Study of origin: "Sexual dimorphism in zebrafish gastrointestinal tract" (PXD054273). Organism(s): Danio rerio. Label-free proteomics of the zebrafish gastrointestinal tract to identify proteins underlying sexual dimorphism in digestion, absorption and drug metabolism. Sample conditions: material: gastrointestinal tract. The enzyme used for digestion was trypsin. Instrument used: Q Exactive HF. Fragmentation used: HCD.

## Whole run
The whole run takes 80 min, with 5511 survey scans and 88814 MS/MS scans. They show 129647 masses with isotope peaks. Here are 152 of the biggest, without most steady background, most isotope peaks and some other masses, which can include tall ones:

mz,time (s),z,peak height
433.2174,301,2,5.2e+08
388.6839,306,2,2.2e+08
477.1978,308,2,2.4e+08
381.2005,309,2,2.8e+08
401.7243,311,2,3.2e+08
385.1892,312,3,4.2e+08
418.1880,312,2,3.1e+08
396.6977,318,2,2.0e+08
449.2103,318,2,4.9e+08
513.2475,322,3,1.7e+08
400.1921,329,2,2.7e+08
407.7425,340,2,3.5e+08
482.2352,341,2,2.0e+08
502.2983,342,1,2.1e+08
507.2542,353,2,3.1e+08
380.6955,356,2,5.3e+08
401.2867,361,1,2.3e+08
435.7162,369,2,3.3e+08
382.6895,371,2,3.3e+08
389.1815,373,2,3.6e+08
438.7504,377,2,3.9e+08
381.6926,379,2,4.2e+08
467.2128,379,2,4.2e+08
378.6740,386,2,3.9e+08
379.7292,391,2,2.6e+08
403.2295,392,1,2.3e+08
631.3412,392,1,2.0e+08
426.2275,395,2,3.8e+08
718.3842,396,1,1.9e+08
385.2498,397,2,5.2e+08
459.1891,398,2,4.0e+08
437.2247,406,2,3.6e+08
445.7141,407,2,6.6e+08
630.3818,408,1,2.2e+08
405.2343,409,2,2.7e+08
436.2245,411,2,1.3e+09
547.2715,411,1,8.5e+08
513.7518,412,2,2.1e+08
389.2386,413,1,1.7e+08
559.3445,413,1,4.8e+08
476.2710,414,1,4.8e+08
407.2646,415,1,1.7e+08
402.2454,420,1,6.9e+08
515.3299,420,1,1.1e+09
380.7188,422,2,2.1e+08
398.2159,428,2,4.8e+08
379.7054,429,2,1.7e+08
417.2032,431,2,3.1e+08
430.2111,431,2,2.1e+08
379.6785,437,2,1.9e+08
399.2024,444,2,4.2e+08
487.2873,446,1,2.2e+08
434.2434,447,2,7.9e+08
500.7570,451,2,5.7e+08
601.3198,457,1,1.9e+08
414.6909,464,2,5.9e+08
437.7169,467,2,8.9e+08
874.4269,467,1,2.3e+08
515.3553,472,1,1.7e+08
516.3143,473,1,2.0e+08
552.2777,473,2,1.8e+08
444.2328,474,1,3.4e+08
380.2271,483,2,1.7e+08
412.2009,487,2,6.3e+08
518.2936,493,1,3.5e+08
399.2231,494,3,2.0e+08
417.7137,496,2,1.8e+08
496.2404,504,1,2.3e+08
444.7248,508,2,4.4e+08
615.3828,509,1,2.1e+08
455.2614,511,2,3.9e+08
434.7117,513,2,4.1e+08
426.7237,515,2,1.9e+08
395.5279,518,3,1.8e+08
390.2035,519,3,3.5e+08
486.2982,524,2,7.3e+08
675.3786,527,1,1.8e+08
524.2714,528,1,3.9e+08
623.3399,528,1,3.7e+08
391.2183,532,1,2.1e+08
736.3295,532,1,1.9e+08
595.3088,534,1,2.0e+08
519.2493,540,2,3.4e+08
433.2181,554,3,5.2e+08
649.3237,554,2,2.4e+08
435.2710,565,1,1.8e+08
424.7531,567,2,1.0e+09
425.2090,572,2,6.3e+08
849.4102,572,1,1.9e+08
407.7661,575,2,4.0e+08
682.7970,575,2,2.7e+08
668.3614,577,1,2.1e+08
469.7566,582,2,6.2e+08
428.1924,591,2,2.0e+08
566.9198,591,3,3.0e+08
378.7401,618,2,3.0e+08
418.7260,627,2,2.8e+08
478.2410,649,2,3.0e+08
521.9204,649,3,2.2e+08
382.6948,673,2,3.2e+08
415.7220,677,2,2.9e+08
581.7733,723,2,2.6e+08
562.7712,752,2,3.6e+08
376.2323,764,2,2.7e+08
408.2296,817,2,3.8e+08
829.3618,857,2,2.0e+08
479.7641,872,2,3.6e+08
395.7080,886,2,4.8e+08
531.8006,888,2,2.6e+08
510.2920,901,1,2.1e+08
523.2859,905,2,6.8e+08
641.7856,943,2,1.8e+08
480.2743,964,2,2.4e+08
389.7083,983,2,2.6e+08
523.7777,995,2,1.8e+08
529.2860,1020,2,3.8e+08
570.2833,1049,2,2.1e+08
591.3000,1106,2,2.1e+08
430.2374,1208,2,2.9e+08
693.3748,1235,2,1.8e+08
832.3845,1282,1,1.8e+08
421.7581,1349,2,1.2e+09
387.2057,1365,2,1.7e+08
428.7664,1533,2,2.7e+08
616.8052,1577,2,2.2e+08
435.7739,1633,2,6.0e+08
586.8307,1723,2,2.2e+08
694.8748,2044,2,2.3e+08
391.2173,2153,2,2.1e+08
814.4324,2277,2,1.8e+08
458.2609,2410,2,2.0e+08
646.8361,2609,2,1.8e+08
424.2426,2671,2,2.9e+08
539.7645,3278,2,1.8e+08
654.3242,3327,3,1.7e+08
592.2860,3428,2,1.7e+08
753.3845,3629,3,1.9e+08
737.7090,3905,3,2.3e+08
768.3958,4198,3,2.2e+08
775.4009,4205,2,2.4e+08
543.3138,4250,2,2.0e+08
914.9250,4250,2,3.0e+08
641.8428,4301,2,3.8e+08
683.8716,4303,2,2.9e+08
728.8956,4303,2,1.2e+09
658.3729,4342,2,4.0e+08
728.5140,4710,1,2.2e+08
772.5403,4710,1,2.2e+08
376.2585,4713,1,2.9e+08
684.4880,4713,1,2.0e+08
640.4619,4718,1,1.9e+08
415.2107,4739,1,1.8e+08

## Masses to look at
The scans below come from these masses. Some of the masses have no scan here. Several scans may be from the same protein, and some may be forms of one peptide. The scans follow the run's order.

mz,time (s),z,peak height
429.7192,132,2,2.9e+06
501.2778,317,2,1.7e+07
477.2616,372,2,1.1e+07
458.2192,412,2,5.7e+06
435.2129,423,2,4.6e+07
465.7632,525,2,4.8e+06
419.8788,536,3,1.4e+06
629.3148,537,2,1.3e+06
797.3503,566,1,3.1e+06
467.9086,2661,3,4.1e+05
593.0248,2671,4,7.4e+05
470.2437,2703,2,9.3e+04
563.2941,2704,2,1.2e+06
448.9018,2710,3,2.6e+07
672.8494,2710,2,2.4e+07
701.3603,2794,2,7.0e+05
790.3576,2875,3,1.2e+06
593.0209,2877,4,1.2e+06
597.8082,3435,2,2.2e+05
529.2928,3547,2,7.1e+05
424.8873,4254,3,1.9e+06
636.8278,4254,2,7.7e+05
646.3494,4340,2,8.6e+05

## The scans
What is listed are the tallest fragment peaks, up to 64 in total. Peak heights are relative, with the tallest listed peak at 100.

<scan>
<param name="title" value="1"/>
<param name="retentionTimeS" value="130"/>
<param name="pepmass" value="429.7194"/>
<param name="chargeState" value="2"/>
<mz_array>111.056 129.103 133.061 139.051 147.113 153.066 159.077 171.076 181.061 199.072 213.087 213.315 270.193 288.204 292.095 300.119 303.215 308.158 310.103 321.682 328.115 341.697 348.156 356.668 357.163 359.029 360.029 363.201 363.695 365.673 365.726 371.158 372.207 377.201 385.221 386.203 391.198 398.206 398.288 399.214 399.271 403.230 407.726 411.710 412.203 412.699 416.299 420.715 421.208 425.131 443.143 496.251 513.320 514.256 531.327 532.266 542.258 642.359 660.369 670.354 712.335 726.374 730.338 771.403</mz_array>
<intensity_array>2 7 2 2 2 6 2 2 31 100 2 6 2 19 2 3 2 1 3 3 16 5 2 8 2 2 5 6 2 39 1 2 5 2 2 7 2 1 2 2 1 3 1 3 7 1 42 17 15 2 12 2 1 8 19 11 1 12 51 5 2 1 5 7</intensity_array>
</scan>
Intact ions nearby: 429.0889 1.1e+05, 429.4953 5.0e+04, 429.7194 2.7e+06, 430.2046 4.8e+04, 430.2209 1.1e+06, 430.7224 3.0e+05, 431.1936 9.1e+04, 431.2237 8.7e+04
Ranking:
1. DPDDIRK - confident, 99%
Protein: Microtubule organization protein AKNA isoform X1 (akna, A0AC58IAD5)
Peaks accounted for: 147.113 y1; 303.215 y2; 416.299 y3; 531.327 y4; 372.207 y6++; 213.087 b2; 328.115 b3; 443.143 b4; 712.335 b6; 356.668 b6++; 129.103 y1-H2O; 398.288 y3-H2O; 399.271 y3-NH3; 513.320 y4-H2O; 726.374 y6-NH3; 363.201 y6-H2O++; 363.695 y6-NH3++; 310.103 b3-H2O; 425.131 b4-H2O; 348.156 b6-NH3++; 300.119 a3; 420.715 precursor-H2O++; 421.208 precursor-NH3++; 385.221 int DIR

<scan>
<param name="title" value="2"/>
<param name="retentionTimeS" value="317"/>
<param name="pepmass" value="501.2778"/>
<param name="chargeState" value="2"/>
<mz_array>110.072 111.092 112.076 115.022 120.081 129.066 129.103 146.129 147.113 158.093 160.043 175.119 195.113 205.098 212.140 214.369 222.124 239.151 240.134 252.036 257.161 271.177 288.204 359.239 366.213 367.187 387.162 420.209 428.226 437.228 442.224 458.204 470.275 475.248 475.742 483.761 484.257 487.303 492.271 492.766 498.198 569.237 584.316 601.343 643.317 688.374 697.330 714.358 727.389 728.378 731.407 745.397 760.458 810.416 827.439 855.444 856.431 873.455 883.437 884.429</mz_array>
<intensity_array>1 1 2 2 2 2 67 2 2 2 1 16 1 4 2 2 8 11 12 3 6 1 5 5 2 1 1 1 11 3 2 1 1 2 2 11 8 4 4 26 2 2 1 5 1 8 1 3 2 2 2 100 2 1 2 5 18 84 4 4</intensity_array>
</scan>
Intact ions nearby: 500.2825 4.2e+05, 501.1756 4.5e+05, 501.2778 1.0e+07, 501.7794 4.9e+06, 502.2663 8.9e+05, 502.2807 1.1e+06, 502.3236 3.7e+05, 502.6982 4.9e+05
Ranking:
1. KQGSNQAIR - confident, 99%
Protein: Tricarboxylate transport protein B, mitochondrial (slc25a1b, F1R4U0) (or a close relative)
Peaks accounted for: 175.119 y1; 288.204 y2; 359.239 y3; 487.303 y4; 601.343 y5; 688.374 y6; 745.397 y7; 873.455 y8; 437.228 y8++; 257.161 b2; 643.317 b6; 714.358 b7; 827.439 b8; 158.093 y1-NH3; 271.177 y2-NH3; 470.275 y4-NH3; 584.316 y5-NH3; 727.389 y7-H2O; 855.444 y8-H2O; 856.431 y8-NH3; 428.226 y8-H2O++; 239.151 b2-H2O; 240.134 b2-NH3; 697.330 b7-NH3; 810.416 b8-NH3; 492.271 precursor-H2O++; 492.766 precursor-NH3++; 387.162 int QGSN

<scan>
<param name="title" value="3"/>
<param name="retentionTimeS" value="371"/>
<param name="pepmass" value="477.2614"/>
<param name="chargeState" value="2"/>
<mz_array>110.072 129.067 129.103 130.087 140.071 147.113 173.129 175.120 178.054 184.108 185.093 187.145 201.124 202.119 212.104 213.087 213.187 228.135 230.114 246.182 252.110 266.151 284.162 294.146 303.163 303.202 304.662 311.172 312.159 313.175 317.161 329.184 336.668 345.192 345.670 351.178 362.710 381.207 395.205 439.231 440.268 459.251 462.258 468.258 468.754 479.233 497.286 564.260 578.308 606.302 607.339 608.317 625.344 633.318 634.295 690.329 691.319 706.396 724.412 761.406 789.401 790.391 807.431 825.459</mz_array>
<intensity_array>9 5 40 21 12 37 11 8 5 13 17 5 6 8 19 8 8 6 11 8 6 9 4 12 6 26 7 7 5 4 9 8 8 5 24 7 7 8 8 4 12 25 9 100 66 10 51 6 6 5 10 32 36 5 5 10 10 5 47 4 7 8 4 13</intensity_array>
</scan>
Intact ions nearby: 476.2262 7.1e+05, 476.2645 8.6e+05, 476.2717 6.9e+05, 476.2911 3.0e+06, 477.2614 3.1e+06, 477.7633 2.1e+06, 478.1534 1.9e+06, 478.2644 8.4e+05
Ranking:
1. QTVQGHGVK - confident, 99%
Protein: Tricarboxylate transport protein B, mitochondrial (slc25a1b, F1R4U0)
Peaks accounted for: 147.113 y1; 246.182 y2; 303.202 y3; 497.286 y5; 625.344 y6; 313.175 y6++; 724.412 y7; 362.710 y7++; 825.459 y8; 230.114 b2; 329.184 b3; 129.103 y1-H2O; 130.087 y1-NH3; 608.317 y6-NH3; 304.662 y6-NH3++; 212.104 b2-H2O; 213.087 b2-NH3; 311.172 b3-H2O; 312.159 b3-NH3; 439.231 b4-H2O; 633.318 b6-H2O; 634.295 b6-NH3; 317.161 b6-H2O++; 690.329 b7-H2O; 691.319 b7-NH3; 345.670 b7-H2O++; 789.401 b8-H2O; 790.391 b8-NH3; 395.205 b8-H2O++; 202.119 a2; 468.258 precursor-H2O++; 468.754 precursor-NH3++; 173.129 int TV-CO; 201.124 int TV; 228.135 int VQ; 252.110 int GHG; 351.178 int GHGV; 110.072 imm(H)

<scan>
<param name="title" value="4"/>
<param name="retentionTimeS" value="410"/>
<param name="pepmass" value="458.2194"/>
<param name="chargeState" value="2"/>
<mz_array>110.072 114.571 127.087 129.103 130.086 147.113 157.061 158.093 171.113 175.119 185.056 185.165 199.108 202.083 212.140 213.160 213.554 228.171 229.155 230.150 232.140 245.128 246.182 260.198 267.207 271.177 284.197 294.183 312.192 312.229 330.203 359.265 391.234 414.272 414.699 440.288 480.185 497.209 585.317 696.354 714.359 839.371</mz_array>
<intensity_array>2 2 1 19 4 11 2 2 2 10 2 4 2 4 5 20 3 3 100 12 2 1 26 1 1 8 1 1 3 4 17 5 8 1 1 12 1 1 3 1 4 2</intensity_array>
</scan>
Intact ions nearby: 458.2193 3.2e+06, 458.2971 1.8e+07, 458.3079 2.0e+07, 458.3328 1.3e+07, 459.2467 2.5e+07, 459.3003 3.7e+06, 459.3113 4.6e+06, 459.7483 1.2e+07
Ranking:
1. SNEGHPFK - fairly confident, 90%
Protein: Reticulon (rtn3, Q7ZUD6)
Peaks accounted for: 147.113 y1; 294.183 y2; 391.234 y3; 585.317 y5; 714.359 y6; 202.083 b2; 129.103 y1-H2O; 130.086 y1-NH3; 696.354 y6-H2O; 185.056 b2-NH3; 110.072 imm(H)

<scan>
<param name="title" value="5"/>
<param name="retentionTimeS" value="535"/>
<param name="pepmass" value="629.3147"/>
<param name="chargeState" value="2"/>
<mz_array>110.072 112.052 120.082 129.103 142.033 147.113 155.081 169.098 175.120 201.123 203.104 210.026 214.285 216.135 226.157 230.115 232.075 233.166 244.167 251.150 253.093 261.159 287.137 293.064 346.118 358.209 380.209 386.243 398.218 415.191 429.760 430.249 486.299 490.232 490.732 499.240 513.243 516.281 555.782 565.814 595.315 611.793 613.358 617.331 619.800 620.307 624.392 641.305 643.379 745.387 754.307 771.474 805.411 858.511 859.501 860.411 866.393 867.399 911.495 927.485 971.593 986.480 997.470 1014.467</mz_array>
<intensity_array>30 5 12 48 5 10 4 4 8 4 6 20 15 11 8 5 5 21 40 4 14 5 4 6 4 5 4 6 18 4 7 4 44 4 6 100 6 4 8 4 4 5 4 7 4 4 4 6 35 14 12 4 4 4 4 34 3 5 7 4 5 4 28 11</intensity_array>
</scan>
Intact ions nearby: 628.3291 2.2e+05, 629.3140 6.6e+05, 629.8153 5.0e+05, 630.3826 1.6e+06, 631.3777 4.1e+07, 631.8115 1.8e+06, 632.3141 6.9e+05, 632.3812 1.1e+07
Ranking:
1. FIHDQTSANPK - confident, 99%
Protein: Tricarboxylate transport protein B, mitochondrial (slc25a1b, F1R4U0)
Peaks accounted for: 147.113 y1; 244.167 y2; 358.209 y3; 516.281 y5; 617.331 y6; 745.387 y7; 860.411 y8; 997.470 y9; 499.240 y9++; 555.782 y10++; 261.159 b2; 398.218 b3; 513.243 b4; 641.305 b5; 415.191 b7++; 1014.467 b9; 129.103 y1-H2O; 226.157 y2-H2O; 490.232 y9-H2O++; 490.732 y9-NH3++; 380.209 b3-H2O; 233.166 a2; 620.307 precursor-H2O++; 230.115 int QT; 251.150 int IH; 253.093 int HD; 110.072 imm(H); 120.082 imm(F)

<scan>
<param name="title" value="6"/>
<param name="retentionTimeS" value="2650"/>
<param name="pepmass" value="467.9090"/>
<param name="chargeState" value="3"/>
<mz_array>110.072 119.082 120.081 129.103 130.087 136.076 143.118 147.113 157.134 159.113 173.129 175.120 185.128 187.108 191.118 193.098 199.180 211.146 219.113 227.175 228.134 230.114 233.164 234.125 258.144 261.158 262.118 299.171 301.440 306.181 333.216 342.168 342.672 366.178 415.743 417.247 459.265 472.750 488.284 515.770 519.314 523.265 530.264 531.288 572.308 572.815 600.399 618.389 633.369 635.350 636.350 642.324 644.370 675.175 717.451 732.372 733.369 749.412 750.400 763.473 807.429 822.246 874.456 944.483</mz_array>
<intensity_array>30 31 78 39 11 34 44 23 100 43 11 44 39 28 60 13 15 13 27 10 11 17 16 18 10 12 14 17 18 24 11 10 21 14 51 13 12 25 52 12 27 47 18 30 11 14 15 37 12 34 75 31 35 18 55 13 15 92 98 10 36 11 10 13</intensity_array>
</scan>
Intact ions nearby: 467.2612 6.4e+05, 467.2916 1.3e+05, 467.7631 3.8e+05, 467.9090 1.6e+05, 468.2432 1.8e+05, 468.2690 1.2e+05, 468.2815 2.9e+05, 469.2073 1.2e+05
Ranking:
1. TQIDHYID[+57.0215]IAR - leaning, 70%
Protein: Reticulon (rtn3, Q7ZUD6), if the peptide is right
Peaks accounted for: 175.120 y1; 531.288 y4; 644.370 y5; 807.429 y6; 944.483 y7; 472.750 y7++; 530.264 y8++; 230.114 b2; 642.324 y10-NH3++; 110.072 imm(H); 136.076 imm(Y)

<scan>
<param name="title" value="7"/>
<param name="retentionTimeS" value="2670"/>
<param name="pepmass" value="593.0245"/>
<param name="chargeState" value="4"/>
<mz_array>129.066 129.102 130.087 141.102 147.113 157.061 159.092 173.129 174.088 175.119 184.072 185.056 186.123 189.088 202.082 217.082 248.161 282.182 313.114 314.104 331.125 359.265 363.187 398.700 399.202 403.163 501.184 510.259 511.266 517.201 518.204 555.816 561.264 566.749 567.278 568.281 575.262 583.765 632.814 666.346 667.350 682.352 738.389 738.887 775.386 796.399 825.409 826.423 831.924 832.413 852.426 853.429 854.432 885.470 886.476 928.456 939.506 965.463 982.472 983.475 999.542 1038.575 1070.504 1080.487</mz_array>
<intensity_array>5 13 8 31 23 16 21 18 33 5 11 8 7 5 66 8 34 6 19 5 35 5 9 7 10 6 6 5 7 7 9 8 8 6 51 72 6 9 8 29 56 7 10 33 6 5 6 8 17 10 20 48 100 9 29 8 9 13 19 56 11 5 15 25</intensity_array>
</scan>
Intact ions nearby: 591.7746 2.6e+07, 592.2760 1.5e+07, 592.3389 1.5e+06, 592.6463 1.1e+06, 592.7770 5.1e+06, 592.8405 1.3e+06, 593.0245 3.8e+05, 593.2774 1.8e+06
Ranking:
1. SLQESC[+57.0215]NGEVSLHC[+57.0215]LQDHVR picked at isotope +1 - tentative, 50%
Protein: Transmembrane protein 214 (tmem214, F1QEL0), if the peptide is right
Peaks accounted for: 175.119 y1; 632.814 y10++; 682.352 y11++; 775.386 y13++; 832.413 y14++; 173.129 a2

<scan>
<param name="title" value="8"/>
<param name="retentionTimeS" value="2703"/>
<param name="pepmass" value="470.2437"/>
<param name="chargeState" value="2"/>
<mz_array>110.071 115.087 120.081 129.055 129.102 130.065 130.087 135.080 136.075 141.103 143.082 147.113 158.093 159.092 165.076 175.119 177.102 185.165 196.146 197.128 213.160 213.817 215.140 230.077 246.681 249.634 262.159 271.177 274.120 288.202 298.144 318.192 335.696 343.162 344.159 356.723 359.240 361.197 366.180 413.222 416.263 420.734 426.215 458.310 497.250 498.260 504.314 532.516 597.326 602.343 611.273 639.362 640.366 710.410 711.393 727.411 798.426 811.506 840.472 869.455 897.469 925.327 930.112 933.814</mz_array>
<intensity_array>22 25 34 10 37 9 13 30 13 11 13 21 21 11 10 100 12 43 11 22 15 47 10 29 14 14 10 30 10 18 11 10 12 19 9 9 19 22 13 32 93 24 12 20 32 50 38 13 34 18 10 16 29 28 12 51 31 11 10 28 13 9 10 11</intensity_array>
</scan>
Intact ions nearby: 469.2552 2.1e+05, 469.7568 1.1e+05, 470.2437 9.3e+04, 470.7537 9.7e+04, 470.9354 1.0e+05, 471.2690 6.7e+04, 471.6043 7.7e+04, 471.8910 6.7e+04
Ranking:
1. NDLVHWR - confident, 99%
Protein: Reticulon (rtn3, Q7ZUD6)
Peaks accounted for: 175.119 y1; 361.197 y2; 498.260 y3; 597.326 y4; 710.410 y5; 413.222 y6++; 230.077 b2; 343.162 b3; 158.093 y1-NH3; 110.071 imm(H); 159.092 imm(W)

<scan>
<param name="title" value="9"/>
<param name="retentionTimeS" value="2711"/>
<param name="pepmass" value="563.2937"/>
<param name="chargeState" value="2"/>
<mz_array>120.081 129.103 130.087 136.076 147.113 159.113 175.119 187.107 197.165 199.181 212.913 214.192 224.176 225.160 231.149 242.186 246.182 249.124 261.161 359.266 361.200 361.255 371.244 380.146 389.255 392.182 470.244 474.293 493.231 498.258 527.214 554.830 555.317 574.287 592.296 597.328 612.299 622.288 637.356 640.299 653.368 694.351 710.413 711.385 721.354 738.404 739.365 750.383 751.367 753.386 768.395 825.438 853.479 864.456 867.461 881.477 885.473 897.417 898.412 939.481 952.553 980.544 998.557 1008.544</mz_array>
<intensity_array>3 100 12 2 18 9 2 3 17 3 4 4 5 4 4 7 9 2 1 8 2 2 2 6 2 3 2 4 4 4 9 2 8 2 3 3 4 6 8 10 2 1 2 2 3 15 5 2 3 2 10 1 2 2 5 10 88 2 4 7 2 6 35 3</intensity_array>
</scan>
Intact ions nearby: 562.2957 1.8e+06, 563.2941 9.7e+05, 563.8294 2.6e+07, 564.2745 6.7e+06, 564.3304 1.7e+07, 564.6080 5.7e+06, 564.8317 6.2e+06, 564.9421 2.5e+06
Compared with scan 8, the neutral mass is about 186.10 Da heavier. Shared peaks include that scan's y1, y2, y3, y4 and y5.
Ranking:
1. SVNDLVHWR - fairly confident, 90%
Protein: Reticulon (rtn3, Q7ZUD6)
Peaks accounted for: 175.119 y1; 361.200 y2; 498.258 y3; 597.328 y4; 710.413 y5; 825.438 y6; 939.481 y7; 470.244 y7++; 187.107 b2; 159.113 a2

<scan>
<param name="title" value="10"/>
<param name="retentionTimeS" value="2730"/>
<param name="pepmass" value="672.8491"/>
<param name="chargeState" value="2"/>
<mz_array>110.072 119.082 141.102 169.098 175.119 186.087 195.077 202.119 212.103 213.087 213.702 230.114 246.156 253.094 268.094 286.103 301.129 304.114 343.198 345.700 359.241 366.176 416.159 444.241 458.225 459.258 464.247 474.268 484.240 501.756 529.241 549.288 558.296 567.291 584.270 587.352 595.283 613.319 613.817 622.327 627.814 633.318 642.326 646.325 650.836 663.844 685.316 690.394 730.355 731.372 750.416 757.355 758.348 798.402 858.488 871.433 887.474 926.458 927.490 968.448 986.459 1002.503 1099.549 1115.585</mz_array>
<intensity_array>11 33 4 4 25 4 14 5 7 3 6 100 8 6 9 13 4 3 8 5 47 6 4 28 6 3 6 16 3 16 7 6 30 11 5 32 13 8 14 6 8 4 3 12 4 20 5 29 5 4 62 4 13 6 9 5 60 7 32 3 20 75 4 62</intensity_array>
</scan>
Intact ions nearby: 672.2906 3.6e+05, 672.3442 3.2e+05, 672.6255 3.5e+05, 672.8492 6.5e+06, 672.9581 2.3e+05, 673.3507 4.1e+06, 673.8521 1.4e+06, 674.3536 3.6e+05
Ranking:
1. TQIDHYIDIAR - confident, 99%
Protein: Reticulon (rtn3, Q7ZUD6)
Peaks accounted for: 175.119 y1; 246.156 y2; 359.241 y3; 474.268 y4; 587.352 y5; 750.416 y6; 887.474 y7; 444.241 y7++; 1002.503 y8; 501.756 y8++; 1115.585 y9; 558.296 y9++; 622.327 y10++; 230.114 b2; 343.198 b3; 458.225 b4; 595.283 b5; 758.348 b6; 871.433 b7; 986.459 b8; 1099.549 b9; 549.288 y9-H2O++; 613.319 y10-H2O++; 613.817 y10-NH3++; 212.103 b2-H2O; 213.087 b2-NH3; 968.448 b8-H2O; 202.119 a2; 567.291 a5; 730.355 a6; 663.844 precursor-H2O++; 253.094 int DH; 301.129 int HY; 366.176 int IDH; 416.159 int DHY; 529.241 int IDHY; 110.072 imm(H)

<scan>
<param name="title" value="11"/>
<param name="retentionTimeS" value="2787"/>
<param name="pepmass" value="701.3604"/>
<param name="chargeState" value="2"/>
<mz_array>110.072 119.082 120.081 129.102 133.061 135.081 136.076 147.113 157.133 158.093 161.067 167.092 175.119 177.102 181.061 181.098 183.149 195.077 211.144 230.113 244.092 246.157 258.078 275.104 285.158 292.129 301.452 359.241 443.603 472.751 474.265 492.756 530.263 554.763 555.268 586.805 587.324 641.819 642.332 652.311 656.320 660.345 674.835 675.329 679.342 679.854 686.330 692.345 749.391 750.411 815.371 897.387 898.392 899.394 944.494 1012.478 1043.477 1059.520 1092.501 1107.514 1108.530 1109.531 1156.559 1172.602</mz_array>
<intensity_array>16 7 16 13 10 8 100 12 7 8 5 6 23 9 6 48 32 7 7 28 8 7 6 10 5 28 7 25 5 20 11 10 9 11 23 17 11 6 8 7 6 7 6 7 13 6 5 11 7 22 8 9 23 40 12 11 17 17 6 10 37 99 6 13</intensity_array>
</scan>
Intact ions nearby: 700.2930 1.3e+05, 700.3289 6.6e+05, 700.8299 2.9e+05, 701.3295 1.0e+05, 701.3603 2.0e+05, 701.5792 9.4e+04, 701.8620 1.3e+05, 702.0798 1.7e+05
Against scan 10, the neutral mass is about 57.02 Da heavier. Recurring here: that scan's b2, y1, y2, y3, y4 and y6. Shifted by that mass: scan 10's b5 to 652.311, b6 to 815.371, b8 to 1043.477, b9 to 1156.559, y7 to 944.494.
Ranking:
1. TQIDH[+57.0215]YIDIAR - leaning, 75%
Protein: Reticulon (rtn3, Q7ZUD6), if the peptide is right
Peaks accounted for: 175.119 y1; 246.157 y2; 359.241 y3; 474.265 y4; 750.411 y6; 944.494 y7; 472.751 y7++; 1059.520 y8; 530.263 y8++; 1172.602 y9; 586.805 y9++; 230.113 b2; 652.311 b5; 815.371 b6; 1043.477 b8; 1156.559 b9; 158.093 y1-NH3; 692.345 precursor-H2O++; 110.072 imm(H); 136.076 imm(Y)

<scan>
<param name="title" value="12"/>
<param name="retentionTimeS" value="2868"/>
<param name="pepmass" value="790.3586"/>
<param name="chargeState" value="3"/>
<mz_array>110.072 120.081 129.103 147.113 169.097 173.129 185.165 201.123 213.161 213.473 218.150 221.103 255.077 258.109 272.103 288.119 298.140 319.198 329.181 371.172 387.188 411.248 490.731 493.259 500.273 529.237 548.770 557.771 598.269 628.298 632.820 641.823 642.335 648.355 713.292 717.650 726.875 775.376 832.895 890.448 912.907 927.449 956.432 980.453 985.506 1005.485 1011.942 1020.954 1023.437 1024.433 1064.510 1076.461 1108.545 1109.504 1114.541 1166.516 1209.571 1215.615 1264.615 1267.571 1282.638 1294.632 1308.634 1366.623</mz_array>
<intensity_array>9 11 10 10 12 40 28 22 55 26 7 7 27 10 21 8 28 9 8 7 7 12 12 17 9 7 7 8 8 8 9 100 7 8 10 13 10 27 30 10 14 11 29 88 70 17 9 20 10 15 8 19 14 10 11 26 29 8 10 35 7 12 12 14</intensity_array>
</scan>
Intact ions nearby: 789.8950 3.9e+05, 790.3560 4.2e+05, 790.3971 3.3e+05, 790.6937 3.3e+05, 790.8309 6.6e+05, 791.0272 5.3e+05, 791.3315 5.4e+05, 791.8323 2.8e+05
Ranking:
1. SLQESC[+57.0215]N[+0.9840]GEVSLHC[+57.0215]LQDHVR - confident, 98%
Protein: Transmembrane protein 214 (tmem214, F1QEL0)
Peaks accounted for: 411.248 y3; 927.449 y7; 1064.510 y8; 1264.615 y10; 632.820 y10++; 775.376 y13++; 832.895 y14++; 912.907 y15++; 956.432 y16++; 1020.954 y17++; 201.123 b2; 329.181 b3; 1011.942 y17-H2O++; 1076.461 y18-NH3++; 713.292 b13-NH3++; 173.129 a2; 110.072 imm(H)

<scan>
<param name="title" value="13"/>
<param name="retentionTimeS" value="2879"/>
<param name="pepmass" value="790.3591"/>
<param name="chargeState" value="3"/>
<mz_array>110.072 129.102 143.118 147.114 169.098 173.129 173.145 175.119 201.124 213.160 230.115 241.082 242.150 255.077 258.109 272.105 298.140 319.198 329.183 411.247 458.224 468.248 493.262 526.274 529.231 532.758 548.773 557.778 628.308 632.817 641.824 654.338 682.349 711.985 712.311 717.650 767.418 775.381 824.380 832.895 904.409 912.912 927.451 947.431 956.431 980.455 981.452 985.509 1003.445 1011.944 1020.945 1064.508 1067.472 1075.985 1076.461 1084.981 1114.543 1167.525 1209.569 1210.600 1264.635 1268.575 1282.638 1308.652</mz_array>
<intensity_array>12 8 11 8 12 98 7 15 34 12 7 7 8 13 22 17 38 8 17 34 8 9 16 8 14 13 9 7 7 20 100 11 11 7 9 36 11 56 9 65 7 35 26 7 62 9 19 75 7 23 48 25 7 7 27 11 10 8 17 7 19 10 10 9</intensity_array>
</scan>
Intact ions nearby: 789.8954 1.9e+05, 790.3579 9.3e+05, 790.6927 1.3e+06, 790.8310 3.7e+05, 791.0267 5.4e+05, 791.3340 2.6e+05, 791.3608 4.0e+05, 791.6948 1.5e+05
The same precursor as scan 12 and at about the same time. Shared peaks include that scan's y8, y10, y10++, y13++, y14++, y15++, y16++ and y17++.
Ranking:
1. SLQESC[+57.0215]N[+0.9840]GEVSLHC[+57.0215]LQDHVR - confident, 99%
Protein: Transmembrane protein 214 (tmem214, F1QEL0)
Peaks accounted for: 175.119 y1; 411.247 y3; 526.274 y4; 654.338 y5; 767.418 y6; 927.451 y7; 1064.508 y8; 532.758 y8++; 1264.635 y10; 632.817 y10++; 682.349 y11++; 775.381 y13++; 832.895 y14++; 912.912 y15++; 956.431 y16++; 1020.945 y17++; 1084.981 y18++; 201.124 b2; 329.183 b3; 458.224 b4; 824.380 y14-NH3++; 947.431 y16-H2O++; 1011.944 y17-H2O++; 1076.461 y18-NH3++; 173.129 a2; 230.115 int QE-CO; 242.150 int LQ; 258.109 int QE; 110.072 imm(H)

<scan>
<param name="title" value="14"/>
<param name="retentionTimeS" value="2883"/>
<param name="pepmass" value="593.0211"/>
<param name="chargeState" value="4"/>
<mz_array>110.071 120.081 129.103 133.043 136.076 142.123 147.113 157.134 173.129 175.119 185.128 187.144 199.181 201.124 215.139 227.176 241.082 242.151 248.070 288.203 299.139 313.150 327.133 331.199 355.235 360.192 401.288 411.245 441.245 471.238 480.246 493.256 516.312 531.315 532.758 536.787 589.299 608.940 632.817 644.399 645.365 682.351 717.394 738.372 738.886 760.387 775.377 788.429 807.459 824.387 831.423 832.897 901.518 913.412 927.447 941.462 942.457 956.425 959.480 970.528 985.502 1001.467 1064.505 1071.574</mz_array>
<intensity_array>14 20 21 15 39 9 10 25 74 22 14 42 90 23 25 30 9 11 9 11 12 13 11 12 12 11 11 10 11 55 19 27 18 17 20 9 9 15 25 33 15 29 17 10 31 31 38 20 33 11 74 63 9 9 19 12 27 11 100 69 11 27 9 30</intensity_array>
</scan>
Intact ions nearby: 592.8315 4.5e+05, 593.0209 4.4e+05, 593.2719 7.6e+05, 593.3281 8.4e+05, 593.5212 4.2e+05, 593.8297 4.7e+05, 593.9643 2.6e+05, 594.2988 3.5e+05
Same neutral mass as scan 13, at another charge and at about the same time. Shared peaks include scan 13's y7, y8, y8++, y10++, y11++, y13++, y14++ and y16++.
Ranking:
1. SLQESC[+57.0215]N[+0.9840]GEVSLHC[+57.0215]LQDHVR - confident, 98%
Protein: Transmembrane protein 214 (tmem214, F1QEL0)
Peaks accounted for: 175.119 y1; 411.245 y3; 927.447 y7; 1064.505 y8; 532.758 y8++; 589.299 y9++; 632.817 y10++; 682.351 y11++; 775.377 y13++; 832.897 y14++; 608.940 y15+++; 956.425 y16++; 201.124 b2; 824.387 y14-NH3++; 913.412 b16-H2O++; 173.129 a2; 110.071 imm(H); 133.043 imm(C(cam))

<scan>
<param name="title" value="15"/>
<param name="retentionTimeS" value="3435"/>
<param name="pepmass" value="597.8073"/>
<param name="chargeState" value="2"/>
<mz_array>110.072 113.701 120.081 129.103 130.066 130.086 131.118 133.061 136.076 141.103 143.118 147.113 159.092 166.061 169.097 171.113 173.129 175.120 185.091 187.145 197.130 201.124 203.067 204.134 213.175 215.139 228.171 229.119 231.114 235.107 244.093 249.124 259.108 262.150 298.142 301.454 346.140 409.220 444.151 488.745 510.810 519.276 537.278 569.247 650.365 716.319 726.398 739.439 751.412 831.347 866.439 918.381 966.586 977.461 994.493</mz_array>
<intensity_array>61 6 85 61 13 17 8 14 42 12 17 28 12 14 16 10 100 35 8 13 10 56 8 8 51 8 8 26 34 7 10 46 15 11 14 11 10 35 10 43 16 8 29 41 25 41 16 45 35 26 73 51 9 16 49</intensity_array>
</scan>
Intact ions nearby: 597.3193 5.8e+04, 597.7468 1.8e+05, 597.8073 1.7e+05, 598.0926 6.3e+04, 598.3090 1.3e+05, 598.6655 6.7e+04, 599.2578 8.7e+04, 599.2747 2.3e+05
Ranking:
1. SLQDTIQSFR - confident, 99%
Protein: Transmembrane protein 214 (tmem214, F1QEL0)
Peaks accounted for: 175.120 y1; 409.220 y3; 537.278 y4; 650.365 y5; 751.412 y6; 866.439 y7; 994.493 y8; 201.124 b2; 977.461 y8-NH3; 488.745 y8-H2O++; 173.129 a2; 120.081 imm(F)

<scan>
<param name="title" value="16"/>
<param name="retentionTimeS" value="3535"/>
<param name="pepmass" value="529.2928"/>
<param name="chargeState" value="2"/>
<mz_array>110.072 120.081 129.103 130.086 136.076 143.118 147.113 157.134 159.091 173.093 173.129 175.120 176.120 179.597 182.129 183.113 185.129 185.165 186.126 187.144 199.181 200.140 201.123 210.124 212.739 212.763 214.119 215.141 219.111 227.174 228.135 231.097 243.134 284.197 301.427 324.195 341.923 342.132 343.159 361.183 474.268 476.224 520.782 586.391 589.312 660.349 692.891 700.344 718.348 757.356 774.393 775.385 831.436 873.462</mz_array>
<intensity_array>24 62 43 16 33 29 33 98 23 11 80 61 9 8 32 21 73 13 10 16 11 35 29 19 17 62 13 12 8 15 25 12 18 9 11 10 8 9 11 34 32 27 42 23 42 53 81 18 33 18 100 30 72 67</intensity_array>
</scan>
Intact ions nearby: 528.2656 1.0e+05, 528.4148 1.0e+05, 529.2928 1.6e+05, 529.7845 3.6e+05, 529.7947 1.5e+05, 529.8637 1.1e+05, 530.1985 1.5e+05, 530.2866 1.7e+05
Ranking:
1. ALVNWIGER - confident, 99%
Protein: Si:dkey-239i20.4 isoform X1 (si:dkey-239i20.4, A0AA53ECJ5)
Peaks accounted for: 175.120 y1; 361.183 y3; 474.268 y4; 660.349 y5; 774.393 y6; 873.462 y7; 185.129 b2; 284.197 b3; 157.134 a2; 520.782 precursor-NH3++; 159.091 imm(W)

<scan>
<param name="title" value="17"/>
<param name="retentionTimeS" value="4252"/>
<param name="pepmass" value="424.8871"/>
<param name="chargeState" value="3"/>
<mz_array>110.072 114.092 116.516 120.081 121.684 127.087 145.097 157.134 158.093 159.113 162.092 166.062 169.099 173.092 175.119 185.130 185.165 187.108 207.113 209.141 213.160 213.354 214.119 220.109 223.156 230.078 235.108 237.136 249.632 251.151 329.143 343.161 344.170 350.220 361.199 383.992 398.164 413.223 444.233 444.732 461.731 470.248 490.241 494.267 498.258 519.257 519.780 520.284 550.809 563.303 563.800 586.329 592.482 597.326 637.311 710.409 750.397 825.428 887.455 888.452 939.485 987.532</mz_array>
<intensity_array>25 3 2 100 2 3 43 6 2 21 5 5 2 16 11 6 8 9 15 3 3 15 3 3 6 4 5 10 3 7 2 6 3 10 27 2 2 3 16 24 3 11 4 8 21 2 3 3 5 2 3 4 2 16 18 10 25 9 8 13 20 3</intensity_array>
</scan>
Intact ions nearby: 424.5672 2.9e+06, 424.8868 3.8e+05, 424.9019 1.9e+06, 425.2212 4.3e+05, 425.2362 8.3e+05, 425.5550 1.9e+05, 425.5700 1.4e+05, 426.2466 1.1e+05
Relative to scan 9, the neutral mass is about 147.07 Da heavier. Shared peaks include scan 9's y1, y2, y3, y4, y5, y6, y7 and y7++.
Ranking:
1. FSVNDLVHWR - confident, 99%
Protein: Reticulon (rtn3, Q7ZUD6)
Peaks accounted for: 175.119 y1; 361.199 y2; 498.258 y3; 249.632 y3++; 597.326 y4; 710.409 y5; 825.428 y6; 413.223 y6++; 939.485 y7; 470.248 y7++; 519.780 y8++; 563.303 y9++; 235.108 b2; 158.093 y1-NH3; 344.170 y2-NH3; 461.731 y7-NH3++; 207.113 a2; 159.113 int SV-CO; 169.099 int SV-H2O; 185.165 int LV-CO; 187.108 int SV; 209.141 int VH-CO; 213.160 int LV; 214.119 int VN; 230.078 int ND; 237.136 int VH; 343.161 int NDL; 350.220 int LVH; 110.072 imm(H); 120.081 imm(F); 520.284 y8++ M+1
Probable second peptide in the scan: TAIVHLFEWR [z=3] - 173.092 b2; 490.241 y3; 637.311 y4; 750.397 y5; 887.455 y6

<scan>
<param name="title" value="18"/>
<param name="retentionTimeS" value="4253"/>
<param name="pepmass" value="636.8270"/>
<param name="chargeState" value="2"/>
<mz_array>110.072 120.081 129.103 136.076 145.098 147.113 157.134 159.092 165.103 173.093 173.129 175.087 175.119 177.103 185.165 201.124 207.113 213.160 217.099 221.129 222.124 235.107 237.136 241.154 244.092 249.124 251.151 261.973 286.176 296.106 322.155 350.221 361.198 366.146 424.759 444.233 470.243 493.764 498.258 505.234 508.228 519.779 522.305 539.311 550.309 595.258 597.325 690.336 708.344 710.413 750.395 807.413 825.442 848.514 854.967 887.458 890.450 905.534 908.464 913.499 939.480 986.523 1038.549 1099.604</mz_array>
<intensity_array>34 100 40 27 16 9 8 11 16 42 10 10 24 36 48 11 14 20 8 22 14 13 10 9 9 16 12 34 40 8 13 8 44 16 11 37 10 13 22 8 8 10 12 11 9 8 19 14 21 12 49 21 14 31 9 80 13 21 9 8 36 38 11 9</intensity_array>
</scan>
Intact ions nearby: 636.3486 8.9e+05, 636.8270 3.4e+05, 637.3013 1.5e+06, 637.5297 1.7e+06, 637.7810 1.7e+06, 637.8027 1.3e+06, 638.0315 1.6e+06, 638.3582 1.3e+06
The same neutral mass as scan 17, at another charge and at about the same time. The peaks in common include scan 17's y2, y3, y4, y5, y6, y7, y7++ and y8++.
Ranking:
1. FSVNDLVHWR - confident, 99%
Protein: Reticulon (rtn3, Q7ZUD6)
Peaks accounted for: 175.119 y1; 361.198 y2; 498.258 y3; 597.325 y4; 710.413 y5; 825.442 y6; 939.480 y7; 470.243 y7++; 1038.549 y8; 519.779 y8++; 235.107 b2; 217.099 b2-H2O; 207.113 a2; 350.221 int LVH; 110.072 imm(H); 120.081 imm(F); 159.092 imm(W)
Probable second peptide in the scan: TAIVHLFEWR [z=2] - 173.093 b2; 286.176 b3; 522.305 b5; 750.395 y5; 887.458 y6; 986.523 y7; 1099.604 y8

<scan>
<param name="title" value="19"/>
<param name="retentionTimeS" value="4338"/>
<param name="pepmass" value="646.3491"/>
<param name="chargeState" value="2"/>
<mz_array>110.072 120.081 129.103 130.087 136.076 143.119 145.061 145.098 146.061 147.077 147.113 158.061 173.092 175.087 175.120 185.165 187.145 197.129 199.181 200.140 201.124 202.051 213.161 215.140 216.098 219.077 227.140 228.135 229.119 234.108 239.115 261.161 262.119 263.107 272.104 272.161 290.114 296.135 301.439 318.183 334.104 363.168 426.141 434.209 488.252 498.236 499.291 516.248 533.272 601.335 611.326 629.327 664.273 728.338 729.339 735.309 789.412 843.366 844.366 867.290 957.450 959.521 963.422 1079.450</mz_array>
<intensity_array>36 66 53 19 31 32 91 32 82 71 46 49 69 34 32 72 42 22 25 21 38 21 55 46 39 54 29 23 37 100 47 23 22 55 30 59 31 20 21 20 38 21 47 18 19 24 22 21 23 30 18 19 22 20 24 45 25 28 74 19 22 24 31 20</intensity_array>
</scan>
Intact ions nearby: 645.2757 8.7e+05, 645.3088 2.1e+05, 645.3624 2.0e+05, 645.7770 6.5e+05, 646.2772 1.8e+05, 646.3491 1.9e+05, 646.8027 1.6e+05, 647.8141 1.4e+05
Ranking:
1. TAVFLEQLGVSGA - confident, 99%
Protein: Transmembrane protein 214 (tmem214, F1QEL0)
Peaks accounted for: 147.077 y2; 234.108 y3; 173.092 b2; 272.161 b3; 789.412 b7; 959.521 b9; 216.098 y3-H2O; 145.098 a2; 318.183 int AVF; 120.081 imm(F)

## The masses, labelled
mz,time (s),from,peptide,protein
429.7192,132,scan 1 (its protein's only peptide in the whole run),DPDDIRK,akna (rests on one peptide)
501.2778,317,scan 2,KQGSNQAIR,slc25a1b (or a close relative)
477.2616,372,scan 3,QTVQGHGVK,slc25a1b
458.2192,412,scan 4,SNEGHPFK,rtn3
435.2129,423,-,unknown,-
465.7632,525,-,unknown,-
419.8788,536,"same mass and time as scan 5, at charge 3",FIHDQTSANPK,slc25a1b
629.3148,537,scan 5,FIHDQTSANPK,slc25a1b
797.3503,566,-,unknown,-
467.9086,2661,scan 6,TQIDHYID[+57.0215]IAR (uncertain),"rtn3, if the peptide is right"
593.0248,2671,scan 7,SLQESC[+57.0215]NGEVSLHC[+57.0215]LQDHVR picked at isotope +1 (uncertain),"tmem214, if the peptide is right"
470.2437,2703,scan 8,NDLVHWR,rtn3
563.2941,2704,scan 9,SVNDLVHWR,rtn3
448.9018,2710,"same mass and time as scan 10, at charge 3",TQIDHYIDIAR,rtn3
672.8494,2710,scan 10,TQIDHYIDIAR,rtn3
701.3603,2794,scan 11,TQIDH[+57.0215]YIDIAR (uncertain),"rtn3, if the peptide is right"
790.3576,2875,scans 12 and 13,SLQESC[+57.0215]N[+0.9840]GEVSLHC[+57.0215]LQDHVR,tmem214
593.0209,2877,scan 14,SLQESC[+57.0215]N[+0.9840]GEVSLHC[+57.0215]LQDHVR,tmem214
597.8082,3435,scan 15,SLQDTIQSFR,tmem214
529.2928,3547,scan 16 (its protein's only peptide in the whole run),ALVNWIGER,si:dkey-239i20.4 (rests on one peptide)
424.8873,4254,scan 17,FSVNDLVHWR,rtn3
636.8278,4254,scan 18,FSVNDLVHWR,rtn3
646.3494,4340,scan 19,TAVFLEQLGVSGA,tmem214

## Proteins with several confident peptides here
- Scans 2, 3 and 5: 3 peptides of Tricarboxylate transport protein B, mitochondrial (slc25a1b, F1R4U0). These scans cover residues 79-87, 156-166 and 196-204 of its 317 residues. 1 of the peptides could also come from a close relative.
- Scans 4, 8, 9, 10, 17 and 18: 5 peptides of Reticulon (rtn3, Q7ZUD6). These scans cover residues 30-39, 94-101 and 187-197 of its 221 residues. Scans 6 and 11 may belong here too.
- Scans 12, 13, 14, 15 and 19: 3 peptides of Transmembrane protein 214 (tmem214, F1QEL0). These scans cover residues 422-431, 497-509 and 627-646 of its 672 residues. Scan 7 may belong here too.